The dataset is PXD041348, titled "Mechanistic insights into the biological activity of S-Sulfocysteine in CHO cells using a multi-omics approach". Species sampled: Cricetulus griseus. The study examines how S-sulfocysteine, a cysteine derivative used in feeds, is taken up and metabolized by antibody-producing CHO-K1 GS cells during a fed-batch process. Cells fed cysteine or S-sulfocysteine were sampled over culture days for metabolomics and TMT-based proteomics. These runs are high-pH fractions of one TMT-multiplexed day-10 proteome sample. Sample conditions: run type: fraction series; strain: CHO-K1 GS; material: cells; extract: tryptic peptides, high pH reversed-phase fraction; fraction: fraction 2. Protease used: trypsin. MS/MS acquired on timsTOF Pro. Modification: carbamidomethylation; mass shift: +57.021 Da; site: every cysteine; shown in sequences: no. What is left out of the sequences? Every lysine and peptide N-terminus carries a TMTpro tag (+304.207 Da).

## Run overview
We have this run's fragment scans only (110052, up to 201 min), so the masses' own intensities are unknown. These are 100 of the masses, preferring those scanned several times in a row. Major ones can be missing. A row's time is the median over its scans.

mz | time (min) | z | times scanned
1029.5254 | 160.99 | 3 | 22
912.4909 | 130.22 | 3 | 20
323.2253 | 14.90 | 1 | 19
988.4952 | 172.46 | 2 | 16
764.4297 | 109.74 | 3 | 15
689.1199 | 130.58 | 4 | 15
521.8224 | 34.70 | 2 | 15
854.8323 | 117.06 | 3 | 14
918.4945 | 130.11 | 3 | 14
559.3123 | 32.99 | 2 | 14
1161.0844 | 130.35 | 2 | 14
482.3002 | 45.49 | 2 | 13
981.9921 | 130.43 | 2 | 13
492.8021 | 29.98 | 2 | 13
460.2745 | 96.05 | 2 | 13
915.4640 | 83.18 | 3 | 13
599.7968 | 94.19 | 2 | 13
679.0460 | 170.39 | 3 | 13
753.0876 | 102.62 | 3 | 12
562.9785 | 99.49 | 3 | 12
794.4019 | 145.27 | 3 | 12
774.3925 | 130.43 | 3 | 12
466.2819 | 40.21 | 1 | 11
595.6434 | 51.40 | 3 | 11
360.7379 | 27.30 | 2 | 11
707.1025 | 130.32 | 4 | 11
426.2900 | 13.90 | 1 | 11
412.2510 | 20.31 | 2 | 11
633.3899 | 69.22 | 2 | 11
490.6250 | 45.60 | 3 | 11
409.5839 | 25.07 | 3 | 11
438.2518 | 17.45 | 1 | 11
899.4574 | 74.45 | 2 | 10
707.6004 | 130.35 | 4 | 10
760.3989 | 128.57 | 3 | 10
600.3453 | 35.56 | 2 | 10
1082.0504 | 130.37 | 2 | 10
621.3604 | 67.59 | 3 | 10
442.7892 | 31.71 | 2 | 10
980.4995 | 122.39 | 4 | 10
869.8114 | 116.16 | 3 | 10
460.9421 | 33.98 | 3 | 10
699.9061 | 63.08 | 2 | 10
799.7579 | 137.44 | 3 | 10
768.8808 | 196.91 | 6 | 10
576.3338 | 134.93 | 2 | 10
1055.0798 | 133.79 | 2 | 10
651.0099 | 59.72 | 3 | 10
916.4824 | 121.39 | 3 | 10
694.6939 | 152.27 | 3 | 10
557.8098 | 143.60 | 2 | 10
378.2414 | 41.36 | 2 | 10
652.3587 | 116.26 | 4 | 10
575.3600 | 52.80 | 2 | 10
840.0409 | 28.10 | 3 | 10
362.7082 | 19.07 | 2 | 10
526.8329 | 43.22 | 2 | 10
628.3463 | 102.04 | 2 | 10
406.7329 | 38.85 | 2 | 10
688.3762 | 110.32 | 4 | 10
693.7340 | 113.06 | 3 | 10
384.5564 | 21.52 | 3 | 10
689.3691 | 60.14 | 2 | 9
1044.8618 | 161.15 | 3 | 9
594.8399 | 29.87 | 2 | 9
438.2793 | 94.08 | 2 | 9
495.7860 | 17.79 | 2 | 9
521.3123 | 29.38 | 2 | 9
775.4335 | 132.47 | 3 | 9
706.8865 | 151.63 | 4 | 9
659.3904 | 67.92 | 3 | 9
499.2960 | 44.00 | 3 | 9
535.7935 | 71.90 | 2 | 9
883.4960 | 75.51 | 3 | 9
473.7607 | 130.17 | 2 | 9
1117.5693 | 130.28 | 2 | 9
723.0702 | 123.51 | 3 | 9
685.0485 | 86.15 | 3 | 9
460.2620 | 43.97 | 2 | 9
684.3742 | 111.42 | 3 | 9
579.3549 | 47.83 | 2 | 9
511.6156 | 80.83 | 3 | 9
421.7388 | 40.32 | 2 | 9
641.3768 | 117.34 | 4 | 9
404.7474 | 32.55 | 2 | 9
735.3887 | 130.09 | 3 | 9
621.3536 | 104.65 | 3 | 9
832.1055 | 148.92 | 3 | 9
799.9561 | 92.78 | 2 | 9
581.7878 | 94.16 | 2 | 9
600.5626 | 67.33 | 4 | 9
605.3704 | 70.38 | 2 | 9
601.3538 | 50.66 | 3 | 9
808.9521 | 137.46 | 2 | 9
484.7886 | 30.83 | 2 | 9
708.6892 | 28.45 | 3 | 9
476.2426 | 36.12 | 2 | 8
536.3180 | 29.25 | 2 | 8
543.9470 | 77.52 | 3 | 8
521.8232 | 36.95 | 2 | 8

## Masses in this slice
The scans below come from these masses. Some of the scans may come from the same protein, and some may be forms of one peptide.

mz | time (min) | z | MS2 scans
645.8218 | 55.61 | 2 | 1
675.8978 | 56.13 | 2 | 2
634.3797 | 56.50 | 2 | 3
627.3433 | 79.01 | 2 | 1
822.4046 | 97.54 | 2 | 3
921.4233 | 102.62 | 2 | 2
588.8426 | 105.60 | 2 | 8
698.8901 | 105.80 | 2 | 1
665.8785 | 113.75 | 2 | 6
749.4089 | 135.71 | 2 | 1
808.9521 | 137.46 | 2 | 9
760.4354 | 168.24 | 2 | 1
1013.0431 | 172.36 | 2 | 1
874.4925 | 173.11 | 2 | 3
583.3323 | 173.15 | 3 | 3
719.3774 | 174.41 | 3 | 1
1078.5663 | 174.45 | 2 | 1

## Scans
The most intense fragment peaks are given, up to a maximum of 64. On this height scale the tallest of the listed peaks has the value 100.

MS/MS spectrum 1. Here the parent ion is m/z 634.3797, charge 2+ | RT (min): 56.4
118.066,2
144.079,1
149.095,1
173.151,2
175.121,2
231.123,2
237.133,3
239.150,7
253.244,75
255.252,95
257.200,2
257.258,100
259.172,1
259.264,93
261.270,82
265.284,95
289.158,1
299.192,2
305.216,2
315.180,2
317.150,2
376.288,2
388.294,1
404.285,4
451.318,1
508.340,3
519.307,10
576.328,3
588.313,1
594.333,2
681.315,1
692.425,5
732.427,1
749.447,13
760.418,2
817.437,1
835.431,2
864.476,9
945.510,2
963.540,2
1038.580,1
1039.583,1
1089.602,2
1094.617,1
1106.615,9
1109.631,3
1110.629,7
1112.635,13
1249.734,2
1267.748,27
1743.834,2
Ions assigned: 305.216 [tag ion], 376.288 [a1], 404.285 [b1], 451.318 [y1], 508.340 [y2], 519.307 [b2], 576.328 [b3], 692.425 [y4], 732.427 [y5-NH3], 749.447 [y5], 760.418 [b5], 817.437 [b6], 864.476 [y6], 1267.748 [parent]
Suggested sequence: VDGPSGK
Reliability: 70%
Protein: Glyceraldehyde-3-phosphate dehydrogenase (GAPDH, P17244), if the peptide is right

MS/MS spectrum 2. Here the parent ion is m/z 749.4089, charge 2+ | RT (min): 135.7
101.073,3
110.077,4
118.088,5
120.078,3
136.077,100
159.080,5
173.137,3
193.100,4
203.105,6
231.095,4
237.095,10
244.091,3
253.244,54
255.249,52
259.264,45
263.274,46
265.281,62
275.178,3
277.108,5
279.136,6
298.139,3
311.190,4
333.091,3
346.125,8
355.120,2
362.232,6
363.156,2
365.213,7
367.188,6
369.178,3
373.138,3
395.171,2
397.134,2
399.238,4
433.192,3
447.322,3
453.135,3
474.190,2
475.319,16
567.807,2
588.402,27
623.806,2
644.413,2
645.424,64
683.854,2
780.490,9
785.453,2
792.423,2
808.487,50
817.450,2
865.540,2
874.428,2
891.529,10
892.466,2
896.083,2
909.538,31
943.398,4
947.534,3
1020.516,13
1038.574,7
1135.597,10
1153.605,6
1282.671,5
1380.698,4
Ions assigned: 118.088 [y1], 136.077 [immonium Y], 231.095 [internal TE], 244.091 [internal DQ], 346.125 [internal TED], 362.232 [b1], 447.322 [a2], 475.319 [b2], 588.402 [b3], 645.424 [b4], 780.490 [a5], 808.487 [b5], 891.529 [b6-H2O], 909.538 [b6], 1038.574 [b7], 1135.597 [b8-H2O], 1153.605 [b8]
Suggested sequence: GILGYTEDQVV
Reliability: 99%
Protein: Glyceraldehyde-3-phosphate dehydrogenase (GAPDH, P17244)

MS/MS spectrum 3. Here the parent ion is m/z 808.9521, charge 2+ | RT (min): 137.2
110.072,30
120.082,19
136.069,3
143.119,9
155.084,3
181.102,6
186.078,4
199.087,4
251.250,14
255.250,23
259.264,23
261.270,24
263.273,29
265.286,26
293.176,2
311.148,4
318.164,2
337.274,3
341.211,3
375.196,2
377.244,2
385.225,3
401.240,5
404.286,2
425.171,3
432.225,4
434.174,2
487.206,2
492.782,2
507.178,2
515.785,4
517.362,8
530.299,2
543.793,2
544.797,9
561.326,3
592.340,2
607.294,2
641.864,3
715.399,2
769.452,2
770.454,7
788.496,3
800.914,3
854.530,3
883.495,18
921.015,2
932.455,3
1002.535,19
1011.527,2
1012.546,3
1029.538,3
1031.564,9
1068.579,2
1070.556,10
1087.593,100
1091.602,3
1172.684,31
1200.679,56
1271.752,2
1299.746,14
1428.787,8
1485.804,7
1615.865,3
Ions assigned: 110.072 [immonium H], 120.082 [immonium F], 318.164 [y3], 404.286 [b1], 432.225 [internal NFGI], 515.785 [b6^2], 517.362 [b2], 641.864 [b9-NH3^2], 769.452 [b4], 883.495 [b5], 1012.546 [b6-H2O], 1070.556 [b7-NH3], 1087.593 [b7], 1172.684 [a8], 1200.679 [b8], 1271.752 [a9], 1299.746 [b9], 1428.787 [b10], 1485.804 [b11]
Suggested sequence: VIHDNFGIVEGL
Reliability: 99%
Protein: Glyceraldehyde-3-phosphate dehydrogenase (GAPDH, P17244)

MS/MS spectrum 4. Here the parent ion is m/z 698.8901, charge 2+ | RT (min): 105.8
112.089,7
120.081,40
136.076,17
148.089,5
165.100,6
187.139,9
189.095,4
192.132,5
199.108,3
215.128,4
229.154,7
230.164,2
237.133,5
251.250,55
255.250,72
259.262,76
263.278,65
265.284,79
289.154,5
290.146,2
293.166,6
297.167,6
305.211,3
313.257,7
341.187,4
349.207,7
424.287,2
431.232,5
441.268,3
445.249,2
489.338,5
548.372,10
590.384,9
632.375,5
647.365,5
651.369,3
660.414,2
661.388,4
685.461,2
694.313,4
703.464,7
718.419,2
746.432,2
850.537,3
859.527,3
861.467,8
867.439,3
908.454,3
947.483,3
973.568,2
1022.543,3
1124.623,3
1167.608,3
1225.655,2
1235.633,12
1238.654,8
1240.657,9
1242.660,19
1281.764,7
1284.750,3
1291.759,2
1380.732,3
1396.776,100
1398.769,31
Ions assigned: 120.081 [immonium F], 290.146 [y2], 489.338 [b2], 590.384 [b3], 632.375 [b8^2], 685.461 [b4-H2O], 694.313 [y5], 703.464 [b4], 850.537 [b5], 908.454 [y7], 1396.776 [parent]
Suggested sequence: AITIFQERD
Reliability: 70%
Protein: Glyceraldehyde-3-phosphate dehydrogenase (GAPDH, P17244), if the peptide is right

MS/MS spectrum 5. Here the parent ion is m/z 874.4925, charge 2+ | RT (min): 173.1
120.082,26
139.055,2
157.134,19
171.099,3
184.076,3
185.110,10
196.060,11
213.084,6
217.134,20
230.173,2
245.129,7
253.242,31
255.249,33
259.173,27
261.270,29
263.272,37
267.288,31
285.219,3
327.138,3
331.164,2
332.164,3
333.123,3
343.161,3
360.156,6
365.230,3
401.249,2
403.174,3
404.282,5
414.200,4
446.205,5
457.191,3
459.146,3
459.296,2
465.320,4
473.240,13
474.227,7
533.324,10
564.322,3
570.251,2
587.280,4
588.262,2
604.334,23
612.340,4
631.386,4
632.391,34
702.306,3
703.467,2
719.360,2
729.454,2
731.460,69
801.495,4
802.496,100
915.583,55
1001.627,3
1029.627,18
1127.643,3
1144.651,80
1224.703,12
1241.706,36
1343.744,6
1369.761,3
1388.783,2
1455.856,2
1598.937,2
Ions assigned: 120.082 [immonium F], 217.134 [internal PF-CO], 245.129 [internal PF], 343.161 [internal IND], 360.156 [internal DPF], 404.282 [b1], 414.200 [internal AIND], 473.240 [internal DPFI], 533.324 [b2], 604.334 [y5], 632.391 [b3], 703.467 [a4], 719.360 [y6], 731.460 [b4], 802.496 [b5], 915.583 [b6], 1001.627 [a7], 1029.627 [b7], 1144.651 [b8], 1241.706 [b9], 1388.783 [b10]
Suggested sequence: VEVVAINDPFIDL
Reliability: 99%
Protein: Glyceraldehyde-3-phosphate dehydrogenase (GAPDH, P17244)

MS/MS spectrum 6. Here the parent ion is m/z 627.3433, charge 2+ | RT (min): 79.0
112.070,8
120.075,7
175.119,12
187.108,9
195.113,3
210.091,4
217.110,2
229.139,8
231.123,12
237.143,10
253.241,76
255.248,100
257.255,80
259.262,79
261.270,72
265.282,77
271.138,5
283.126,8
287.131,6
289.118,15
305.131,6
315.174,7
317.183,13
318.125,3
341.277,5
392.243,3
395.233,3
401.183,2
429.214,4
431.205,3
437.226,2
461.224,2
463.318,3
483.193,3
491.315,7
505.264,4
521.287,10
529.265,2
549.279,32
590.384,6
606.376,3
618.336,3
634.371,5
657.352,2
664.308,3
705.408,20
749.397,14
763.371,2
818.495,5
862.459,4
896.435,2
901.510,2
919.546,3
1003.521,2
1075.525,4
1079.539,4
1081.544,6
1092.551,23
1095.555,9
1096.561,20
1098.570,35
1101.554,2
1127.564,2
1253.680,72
Ions assigned: 175.119 [y1], 318.125 [y2-NH3], 392.243 [b1], 463.318 [a2], 491.315 [b2], 549.279 [y4], 590.384 [b3], 618.336 [parent-H2O^2], 664.308 [y5], 705.408 [b4], 763.371 [y6], 818.495 [b5], 862.459 [y7], 919.546 [b6], 1253.680 [parent]
Suggested sequence: SVVDLTCR
Reliability: 90%
Protein: Glyceraldehyde-3-phosphate dehydrogenase (GAPDH, P17244)

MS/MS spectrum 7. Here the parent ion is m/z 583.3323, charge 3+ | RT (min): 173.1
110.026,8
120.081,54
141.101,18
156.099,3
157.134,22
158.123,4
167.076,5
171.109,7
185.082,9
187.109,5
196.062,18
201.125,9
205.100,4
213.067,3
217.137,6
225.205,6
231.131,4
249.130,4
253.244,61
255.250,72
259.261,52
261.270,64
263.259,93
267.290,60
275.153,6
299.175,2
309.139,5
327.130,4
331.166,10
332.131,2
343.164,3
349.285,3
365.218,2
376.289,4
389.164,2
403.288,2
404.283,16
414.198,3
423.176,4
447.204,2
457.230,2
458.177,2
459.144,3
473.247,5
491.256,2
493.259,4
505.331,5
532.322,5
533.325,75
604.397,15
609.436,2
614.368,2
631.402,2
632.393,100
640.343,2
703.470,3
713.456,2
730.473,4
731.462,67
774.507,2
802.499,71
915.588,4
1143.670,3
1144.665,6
Same neutral mass as scan 5, at another charge and at about the same time. Recurring here: scan 5's b1, b2, b3, b4, b5 and b6.
Ions assigned: 120.081 [immonium F], 327.130 [internal NDP], 343.164 [internal IND], 376.289 [a1], 404.283 [b1], 414.198 [internal AIND], 505.331 [a2], 533.325 [b2], 604.397 [a3], 632.393 [b3], 703.470 [a4], 713.456 [b4-H2O], 731.462 [b4], 774.507 [a5], 802.499 [b5], 915.588 [b6]
Suggested sequence: VEVVAINDPFIDL
Reliability: 99%
Protein: Glyceraldehyde-3-phosphate dehydrogenase (GAPDH, P17244)

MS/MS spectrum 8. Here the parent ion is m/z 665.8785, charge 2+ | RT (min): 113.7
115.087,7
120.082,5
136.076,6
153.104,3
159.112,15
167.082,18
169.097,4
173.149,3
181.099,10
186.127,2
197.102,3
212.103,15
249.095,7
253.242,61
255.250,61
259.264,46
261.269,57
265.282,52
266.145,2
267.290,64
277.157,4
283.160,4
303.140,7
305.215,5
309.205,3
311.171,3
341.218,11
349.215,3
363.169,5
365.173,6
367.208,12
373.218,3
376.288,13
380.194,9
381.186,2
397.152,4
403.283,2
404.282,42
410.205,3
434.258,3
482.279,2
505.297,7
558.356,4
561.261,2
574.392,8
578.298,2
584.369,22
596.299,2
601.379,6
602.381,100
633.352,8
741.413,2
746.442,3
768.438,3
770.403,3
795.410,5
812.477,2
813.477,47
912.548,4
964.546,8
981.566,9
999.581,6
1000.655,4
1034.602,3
Ions assigned: 305.215 [tag ion], 311.171 [internal PNV], 376.288 [a1], 404.282 [b1], 410.205 [internal PTPN], 574.392 [a3], 584.369 [b3-H2O], 596.299 [internal PTPNVS], 602.381 [b3], 813.477 [b5], 912.548 [b6], 981.566 [b7-H2O], 999.581 [b7]
Suggested sequence: VPTPNVSVVD
Reliability: 95%
Protein: Glyceraldehyde-3-phosphate dehydrogenase (GAPDH, P17244)

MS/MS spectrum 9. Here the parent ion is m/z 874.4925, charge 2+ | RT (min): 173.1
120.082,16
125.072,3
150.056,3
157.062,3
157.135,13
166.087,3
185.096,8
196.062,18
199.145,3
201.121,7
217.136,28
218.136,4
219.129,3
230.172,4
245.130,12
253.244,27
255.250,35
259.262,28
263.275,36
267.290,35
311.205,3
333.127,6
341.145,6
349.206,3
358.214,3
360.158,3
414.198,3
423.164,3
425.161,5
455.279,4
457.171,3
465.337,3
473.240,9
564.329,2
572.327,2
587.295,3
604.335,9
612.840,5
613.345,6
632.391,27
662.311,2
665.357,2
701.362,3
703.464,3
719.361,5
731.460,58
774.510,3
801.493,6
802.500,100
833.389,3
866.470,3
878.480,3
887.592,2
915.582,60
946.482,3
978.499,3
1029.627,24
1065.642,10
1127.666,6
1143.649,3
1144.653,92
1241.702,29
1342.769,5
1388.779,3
The same precursor as scan 5 and at about the same time. The peaks in common include that scan's b5, b6, b7, b8, b9, b10, y5 and y6.
Ions assigned: 120.082 [immonium F], 199.145 [internal VV], 245.130 [internal PF], 358.214 [internal PFI], 360.158 [internal DPF], 414.198 [internal AIND], 473.240 [internal DPFI], 604.335 [y5], 632.391 [b3], 703.464 [a4], 719.361 [y6], 731.460 [b4], 802.500 [b5], 887.592 [a6], 915.582 [b6], 946.482 [y8], 1029.627 [b7], 1144.653 [b8], 1241.702 [b9], 1388.779 [b10]
Suggested sequence: VEVVAINDPFIDL
Reliability: 99%
Protein: Glyceraldehyde-3-phosphate dehydrogenase (GAPDH, P17244)

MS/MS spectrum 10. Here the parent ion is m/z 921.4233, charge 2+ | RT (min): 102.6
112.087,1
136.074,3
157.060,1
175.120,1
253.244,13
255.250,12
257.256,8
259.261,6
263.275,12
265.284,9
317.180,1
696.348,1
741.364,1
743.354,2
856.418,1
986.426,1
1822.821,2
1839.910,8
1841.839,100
Ions assigned: 112.087 [immonium R-NH3], 136.074 [immonium Y], 175.120 [y1], 743.354 [y6], 856.418 [b4], 986.426 [y8], 1841.839 [parent]
Suggested sequence: SWYDNEFGYSNR
Reliability: 85%
Protein: Glyceraldehyde-3-phosphate dehydrogenase (GAPDH, P17244)

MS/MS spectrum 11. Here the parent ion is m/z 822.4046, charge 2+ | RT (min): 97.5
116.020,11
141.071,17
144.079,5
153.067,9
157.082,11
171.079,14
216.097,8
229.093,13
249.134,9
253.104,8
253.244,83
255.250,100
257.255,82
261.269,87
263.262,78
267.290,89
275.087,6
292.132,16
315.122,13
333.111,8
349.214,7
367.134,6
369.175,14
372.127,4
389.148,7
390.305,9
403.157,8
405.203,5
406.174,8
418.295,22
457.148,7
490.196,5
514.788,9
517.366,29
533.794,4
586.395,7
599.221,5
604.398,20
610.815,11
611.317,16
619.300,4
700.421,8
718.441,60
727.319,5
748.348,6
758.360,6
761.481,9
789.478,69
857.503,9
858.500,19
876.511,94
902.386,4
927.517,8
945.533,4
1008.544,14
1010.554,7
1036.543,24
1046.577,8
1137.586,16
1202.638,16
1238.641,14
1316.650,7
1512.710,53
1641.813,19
Ions assigned: 292.132 [y2], 389.148 [y3-NH3], 390.305 [a1], 406.174 [y3], 418.295 [b1], 490.196 [y4-NH3], 517.366 [b2], 604.398 [b3], 718.441 [b4], 761.481 [a5], 789.478 [b5], 858.500 [b6-H2O], 876.511 [b6], 1008.544 [a7], 1036.543 [b7], 1137.586 [b8], 1238.641 [b9], 1512.710 [b11]
Suggested sequence: IVSNASCTTNCL
Reliability: 99%
Protein: Glyceraldehyde-3-phosphate dehydrogenase (GAPDH, P17244)

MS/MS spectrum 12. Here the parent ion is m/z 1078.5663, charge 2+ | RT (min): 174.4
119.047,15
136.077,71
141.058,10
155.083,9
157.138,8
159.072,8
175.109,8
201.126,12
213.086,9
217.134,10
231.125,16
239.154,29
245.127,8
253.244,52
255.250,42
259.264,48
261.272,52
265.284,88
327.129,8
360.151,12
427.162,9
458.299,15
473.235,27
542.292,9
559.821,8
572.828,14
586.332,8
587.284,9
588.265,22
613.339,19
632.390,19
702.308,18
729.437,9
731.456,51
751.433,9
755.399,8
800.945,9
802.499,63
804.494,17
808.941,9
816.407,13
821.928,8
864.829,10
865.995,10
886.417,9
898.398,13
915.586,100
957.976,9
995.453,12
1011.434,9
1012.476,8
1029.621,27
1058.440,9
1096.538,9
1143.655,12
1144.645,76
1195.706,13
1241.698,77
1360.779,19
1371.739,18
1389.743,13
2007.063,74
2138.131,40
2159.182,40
Relative to scan 7, this peptide measures about 408.14 Da heavier. Shared peaks include scan 7's b3, b4, b5 and b6.
Ions assigned: 136.077 [immonium Y], 213.086 [internal DP], 217.134 [internal PF-CO], 245.127 [internal PF], 327.129 [internal NDP], 360.151 [internal DPF], 427.162 [y3], 473.235 [internal DPFI], 632.390 [b3], 731.456 [b4], 802.499 [b5], 898.398 [y7-NH3], 915.586 [b6], 995.453 [y8-NH3], 1012.476 [y8], 1029.621 [b7], 1144.645 [b8], 1241.698 [b9], 1371.739 [b10-NH3], 2007.063 [b15]
Suggested sequence: VEVVAINDPFIDLNYM
Reliability: 99%
Protein: Glyceraldehyde-3-phosphate dehydrogenase (GAPDH, P17244)

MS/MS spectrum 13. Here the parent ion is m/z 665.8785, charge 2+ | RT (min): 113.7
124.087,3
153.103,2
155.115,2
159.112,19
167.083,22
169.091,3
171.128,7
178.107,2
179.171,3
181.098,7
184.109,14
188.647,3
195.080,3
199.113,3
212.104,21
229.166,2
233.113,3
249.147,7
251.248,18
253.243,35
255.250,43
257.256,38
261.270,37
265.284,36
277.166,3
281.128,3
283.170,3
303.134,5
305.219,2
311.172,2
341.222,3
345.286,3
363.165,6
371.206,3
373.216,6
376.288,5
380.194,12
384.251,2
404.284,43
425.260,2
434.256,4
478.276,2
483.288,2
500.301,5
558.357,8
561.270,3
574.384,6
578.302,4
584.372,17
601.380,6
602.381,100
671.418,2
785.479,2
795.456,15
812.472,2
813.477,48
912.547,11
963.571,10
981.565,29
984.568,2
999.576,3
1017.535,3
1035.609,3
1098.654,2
Same precursor as scan 8 and at about the same time. Recurring here: that scan's b1, b3, b5, b6 and b7.
Ions assigned: 233.113 [y2], 311.172 [internal PNV], 376.288 [a1], 404.284 [b1], 574.384 [a3], 584.372 [b3-H2O], 602.381 [b3], 785.479 [a5], 795.456 [b5-H2O], 813.477 [b5], 912.547 [b6], 981.565 [b7-H2O], 999.576 [b7], 1098.654 [b8]
Suggested sequence: VPTPNVSVVD
Reliability: 98%
Protein: Glyceraldehyde-3-phosphate dehydrogenase (GAPDH, P17244)

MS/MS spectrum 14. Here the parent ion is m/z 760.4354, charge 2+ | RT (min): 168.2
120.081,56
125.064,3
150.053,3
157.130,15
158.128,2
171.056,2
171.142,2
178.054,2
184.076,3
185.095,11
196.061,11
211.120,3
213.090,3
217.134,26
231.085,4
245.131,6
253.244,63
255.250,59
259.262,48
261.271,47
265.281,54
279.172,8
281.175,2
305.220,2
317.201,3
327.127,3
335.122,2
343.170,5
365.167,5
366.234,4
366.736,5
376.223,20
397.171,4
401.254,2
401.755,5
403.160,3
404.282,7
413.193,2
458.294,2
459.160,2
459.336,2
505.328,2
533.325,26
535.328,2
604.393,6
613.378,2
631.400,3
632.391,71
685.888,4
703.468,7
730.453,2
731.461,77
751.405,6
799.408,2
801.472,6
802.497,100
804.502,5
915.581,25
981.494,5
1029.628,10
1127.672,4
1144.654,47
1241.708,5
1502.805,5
Compared with scan 5, the neutral mass is about 228.11 Da lighter. Shared peaks include scan 5's b2, b3, b4, b5, b6, b7, b8 and b9. Moved by the same mass: scan 5's y5 to 376.223 (y3 here).
Ions assigned: 120.081 [immonium F], 279.172 [y2], 327.127 [internal NDP], 376.223 [y3], 404.282 [b1], 505.328 [a2], 533.325 [b2], 604.393 [a3], 632.391 [b3], 703.468 [a4], 731.461 [b4], 802.497 [b5], 915.581 [b6], 1029.628 [b7], 1144.654 [b8], 1241.708 [b9]
Suggested sequence: VEVVAINDPFI
Reliability: 99%
Protein: Glyceraldehyde-3-phosphate dehydrogenase (GAPDH, P17244)

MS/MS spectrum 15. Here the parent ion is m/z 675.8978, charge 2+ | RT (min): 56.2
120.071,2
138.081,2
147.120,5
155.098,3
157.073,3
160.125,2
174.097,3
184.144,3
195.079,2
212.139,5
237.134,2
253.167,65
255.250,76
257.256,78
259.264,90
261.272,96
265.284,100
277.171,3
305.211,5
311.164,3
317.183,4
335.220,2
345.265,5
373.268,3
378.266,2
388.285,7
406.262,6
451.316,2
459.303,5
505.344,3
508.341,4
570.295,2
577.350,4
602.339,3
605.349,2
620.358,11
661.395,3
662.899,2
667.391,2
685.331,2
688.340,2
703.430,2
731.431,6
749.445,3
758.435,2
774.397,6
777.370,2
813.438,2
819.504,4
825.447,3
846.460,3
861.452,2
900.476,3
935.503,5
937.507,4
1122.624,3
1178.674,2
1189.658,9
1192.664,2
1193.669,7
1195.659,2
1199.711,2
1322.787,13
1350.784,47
Ions assigned: 378.266 [a1], 406.262 [b1], 451.316 [y1], 508.341 [y2], 602.339 [b3-H2O], 620.358 [b3], 667.391 [parent-NH3^2], 731.431 [y5], 825.447 [b6-H2O], 846.460 [y6], 900.476 [b7], 1350.784 [parent]
Suggested sequence: TVDGPS[-18.0106]GK
Reliability: 40%
Protein: Glyceraldehyde-3-phosphate dehydrogenase (GAPDH, P17244), if the peptide is right

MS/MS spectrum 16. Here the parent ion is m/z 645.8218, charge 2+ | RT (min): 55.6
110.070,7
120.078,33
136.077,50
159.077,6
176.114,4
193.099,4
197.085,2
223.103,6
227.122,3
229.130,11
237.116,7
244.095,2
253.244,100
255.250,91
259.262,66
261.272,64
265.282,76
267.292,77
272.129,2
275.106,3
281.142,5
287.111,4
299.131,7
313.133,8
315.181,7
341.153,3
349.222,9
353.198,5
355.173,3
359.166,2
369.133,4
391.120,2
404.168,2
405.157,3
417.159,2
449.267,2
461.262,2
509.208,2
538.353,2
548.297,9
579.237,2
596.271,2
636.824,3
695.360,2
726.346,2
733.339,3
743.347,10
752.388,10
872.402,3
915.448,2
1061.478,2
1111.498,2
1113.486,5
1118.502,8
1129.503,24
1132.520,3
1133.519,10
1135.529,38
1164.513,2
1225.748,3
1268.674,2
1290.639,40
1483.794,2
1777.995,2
Ions assigned: 120.078 [immonium F], 136.077 [immonium Y], 272.129 [y2-NH3], 359.166 [y3-NH3], 548.297 [b2], 596.271 [y5], 636.824 [parent-H2O^2], 695.360 [b3], 743.347 [y6], 752.388 [b4], 872.402 [y7], 915.448 [b5], 1290.639 [parent]
Suggested sequence: NEFGYSNR
Reliability: 75%
Protein: Glyceraldehyde-3-phosphate dehydrogenase (GAPDH, P17244), if the peptide is right

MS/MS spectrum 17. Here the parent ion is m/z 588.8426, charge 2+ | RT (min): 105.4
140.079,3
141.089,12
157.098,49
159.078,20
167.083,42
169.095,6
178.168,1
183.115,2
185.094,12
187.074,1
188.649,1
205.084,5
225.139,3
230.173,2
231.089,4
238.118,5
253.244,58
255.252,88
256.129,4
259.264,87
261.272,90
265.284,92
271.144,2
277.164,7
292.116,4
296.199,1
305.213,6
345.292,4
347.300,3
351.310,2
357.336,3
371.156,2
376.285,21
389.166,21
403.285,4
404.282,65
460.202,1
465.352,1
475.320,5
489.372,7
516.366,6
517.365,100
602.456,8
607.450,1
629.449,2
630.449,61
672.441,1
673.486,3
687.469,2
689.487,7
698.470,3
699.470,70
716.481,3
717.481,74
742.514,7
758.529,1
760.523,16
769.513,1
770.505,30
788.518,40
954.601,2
Ions assigned: 169.095 [internal AP], 205.084 [y2], 238.118 [internal SAP-H2O], 256.129 [internal SAP], 292.116 [y3], 305.213 [tag ion], 371.156 [y4-H2O], 376.285 [a1], 389.166 [y4], 404.282 [b1], 460.202 [y5], 489.372 [a2], 517.365 [b2], 602.456 [a3], 630.449 [b3], 689.487 [a4], 699.470 [b4-H2O], 717.481 [b4], 760.523 [a5], 770.505 [b5-H2O], 788.518 [b5]
Suggested sequence: VIISAPSAD
Reliability: 70%
Runners-up: VILSAPSAD, probability 30%
The I/L forms fit the peaks equally well.
Protein: Glyceraldehyde-3-phosphate dehydrogenase (GAPDH, P17244)

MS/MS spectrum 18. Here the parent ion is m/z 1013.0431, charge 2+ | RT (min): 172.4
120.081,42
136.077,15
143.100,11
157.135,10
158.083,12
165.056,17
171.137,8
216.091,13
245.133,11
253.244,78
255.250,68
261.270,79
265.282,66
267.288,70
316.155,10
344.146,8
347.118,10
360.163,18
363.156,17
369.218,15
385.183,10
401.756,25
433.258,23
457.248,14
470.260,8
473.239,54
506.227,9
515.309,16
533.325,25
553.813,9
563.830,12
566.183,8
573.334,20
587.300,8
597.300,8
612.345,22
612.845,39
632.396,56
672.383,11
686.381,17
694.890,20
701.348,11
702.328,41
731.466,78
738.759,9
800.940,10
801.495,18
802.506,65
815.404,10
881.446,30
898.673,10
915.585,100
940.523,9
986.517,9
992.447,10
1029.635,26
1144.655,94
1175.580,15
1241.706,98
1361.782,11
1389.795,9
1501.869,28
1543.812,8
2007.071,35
Compared with scan 12, this peptide measures about 131.05 Da lighter. The peaks in common include that scan's b3, b4, b5, b6, b7, b8 and b9. Moved by the same mass: scan 12's y8 to 881.446 (y7 here).
Ions assigned: 120.081 [immonium F], 136.077 [immonium Y], 473.239 [internal DPFI], 506.227 [y4-H2O], 515.309 [b2-H2O], 533.325 [b2], 632.396 [b3], 731.466 [b4], 802.506 [b5], 881.446 [y7], 915.585 [b6], 1029.635 [b7], 1144.655 [b8], 1241.706 [b9], 1501.869 [b11]
Suggested sequence: VEVVAINDPFIDLNY
Reliability: 99%
Protein: Glyceraldehyde-3-phosphate dehydrogenase (GAPDH, P17244)

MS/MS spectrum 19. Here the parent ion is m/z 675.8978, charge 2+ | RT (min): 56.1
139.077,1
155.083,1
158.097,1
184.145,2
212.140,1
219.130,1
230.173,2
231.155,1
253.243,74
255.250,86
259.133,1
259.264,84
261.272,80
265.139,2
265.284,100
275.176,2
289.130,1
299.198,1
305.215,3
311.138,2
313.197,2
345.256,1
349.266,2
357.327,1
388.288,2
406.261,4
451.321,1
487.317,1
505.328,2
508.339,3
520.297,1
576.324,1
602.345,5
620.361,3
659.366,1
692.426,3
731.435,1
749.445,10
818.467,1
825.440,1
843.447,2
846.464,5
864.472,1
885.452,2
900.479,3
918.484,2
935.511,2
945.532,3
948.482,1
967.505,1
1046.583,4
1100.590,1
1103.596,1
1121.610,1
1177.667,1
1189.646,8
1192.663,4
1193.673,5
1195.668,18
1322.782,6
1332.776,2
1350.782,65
Ions assigned: 305.215 [tag ion], 406.261 [b1], 451.321 [y1], 487.317 [b2-H2O], 505.328 [b2], 508.339 [y2], 602.345 [b3], 659.366 [b4], 692.426 [y4], 731.435 [y5-H2O], 749.445 [y5], 825.440 [b6-H2O], 843.447 [b6], 846.464 [y6], 900.479 [b7], 945.532 [y7], 1350.782 [parent]
Suggested sequence: TVD[-18.0106]GPSGK
Reliability: 40%
Protein: Glyceraldehyde-3-phosphate dehydrogenase (GAPDH, P17244), if the peptide is right

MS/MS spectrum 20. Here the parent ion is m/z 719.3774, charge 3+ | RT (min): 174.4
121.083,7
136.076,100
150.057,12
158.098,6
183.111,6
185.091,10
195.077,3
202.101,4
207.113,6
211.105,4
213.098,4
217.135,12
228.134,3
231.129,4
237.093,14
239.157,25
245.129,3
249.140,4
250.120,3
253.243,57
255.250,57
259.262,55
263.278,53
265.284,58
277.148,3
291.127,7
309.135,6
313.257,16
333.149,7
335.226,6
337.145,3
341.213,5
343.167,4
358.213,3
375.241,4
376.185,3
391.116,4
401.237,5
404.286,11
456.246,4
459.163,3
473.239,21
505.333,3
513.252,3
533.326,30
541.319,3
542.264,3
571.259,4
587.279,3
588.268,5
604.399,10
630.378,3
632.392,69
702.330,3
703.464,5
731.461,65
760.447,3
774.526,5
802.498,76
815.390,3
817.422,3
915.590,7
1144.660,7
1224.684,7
The same neutral mass as scan 12, at another charge and at about the same time. Shared peaks include that scan's b3, b4, b5, b6 and b8.
Ions assigned: 136.076 [immonium Y], 150.057 [y1], 217.135 [internal PF-CO], 228.134 [internal IN], 245.129 [internal PF], 358.213 [internal PFI], 376.185 [internal FID], 404.286 [b1], 456.246 [internal IDLN], 473.239 [internal DPFI], 505.333 [a2], 533.326 [b2], 604.399 [a3], 632.392 [b3], 703.464 [a4], 731.461 [b4], 802.498 [b5], 915.590 [b6], 1144.660 [b8], 1224.684 [b9-NH3]
Suggested sequence: VEVVAINDPFIDLNYM
Reliability: 99%
Protein: Glyceraldehyde-3-phosphate dehydrogenase (GAPDH, P17244)

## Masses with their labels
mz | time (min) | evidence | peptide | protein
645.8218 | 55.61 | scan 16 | NEFGYSNR (uncertain) | GAPDH, if the peptide is right
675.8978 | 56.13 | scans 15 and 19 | TVD[-18.0106]GPSGK (only a guess) | GAPDH, if the peptide is right
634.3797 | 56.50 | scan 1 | VDGPSGK (uncertain) | GAPDH, if the peptide is right
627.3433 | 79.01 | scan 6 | SVVDLTCR | GAPDH
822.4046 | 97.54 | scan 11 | IVSNASCTTNCL | GAPDH
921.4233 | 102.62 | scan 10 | SWYDNEFGYSNR | GAPDH
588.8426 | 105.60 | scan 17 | VIISAPSAD (I or L uncertain) | GAPDH
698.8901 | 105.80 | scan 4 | AITIFQERD (uncertain) | GAPDH, if the peptide is right
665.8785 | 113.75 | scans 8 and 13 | VPTPNVSVVD | GAPDH
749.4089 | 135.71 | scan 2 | GILGYTEDQVV | GAPDH
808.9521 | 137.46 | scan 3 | VIHDNFGIVEGL | GAPDH
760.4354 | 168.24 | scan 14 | VEVVAINDPFI | GAPDH
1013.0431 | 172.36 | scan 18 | VEVVAINDPFIDLNY | GAPDH
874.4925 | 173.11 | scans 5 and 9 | VEVVAINDPFIDL | GAPDH
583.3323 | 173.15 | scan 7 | VEVVAINDPFIDL | GAPDH
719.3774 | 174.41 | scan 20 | VEVVAINDPFIDLNYM | GAPDH
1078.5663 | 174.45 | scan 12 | VEVVAINDPFIDLNYM | GAPDH

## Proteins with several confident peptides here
- Scans 2, 3, 5, 6, 7, 8, 9, 10, 11, 12, 13, 14, 17, 18 and 20: 11 peptides of Glyceraldehyde-3-phosphate dehydrogenase (GAPDH, P17244). These scans cover residues 26-41, 117-125, 144-155, 161-172, 233-246, 270-280 and 310-321 of its 333 residues. Scans 1, 4, 15, 16 and 19 may belong here too.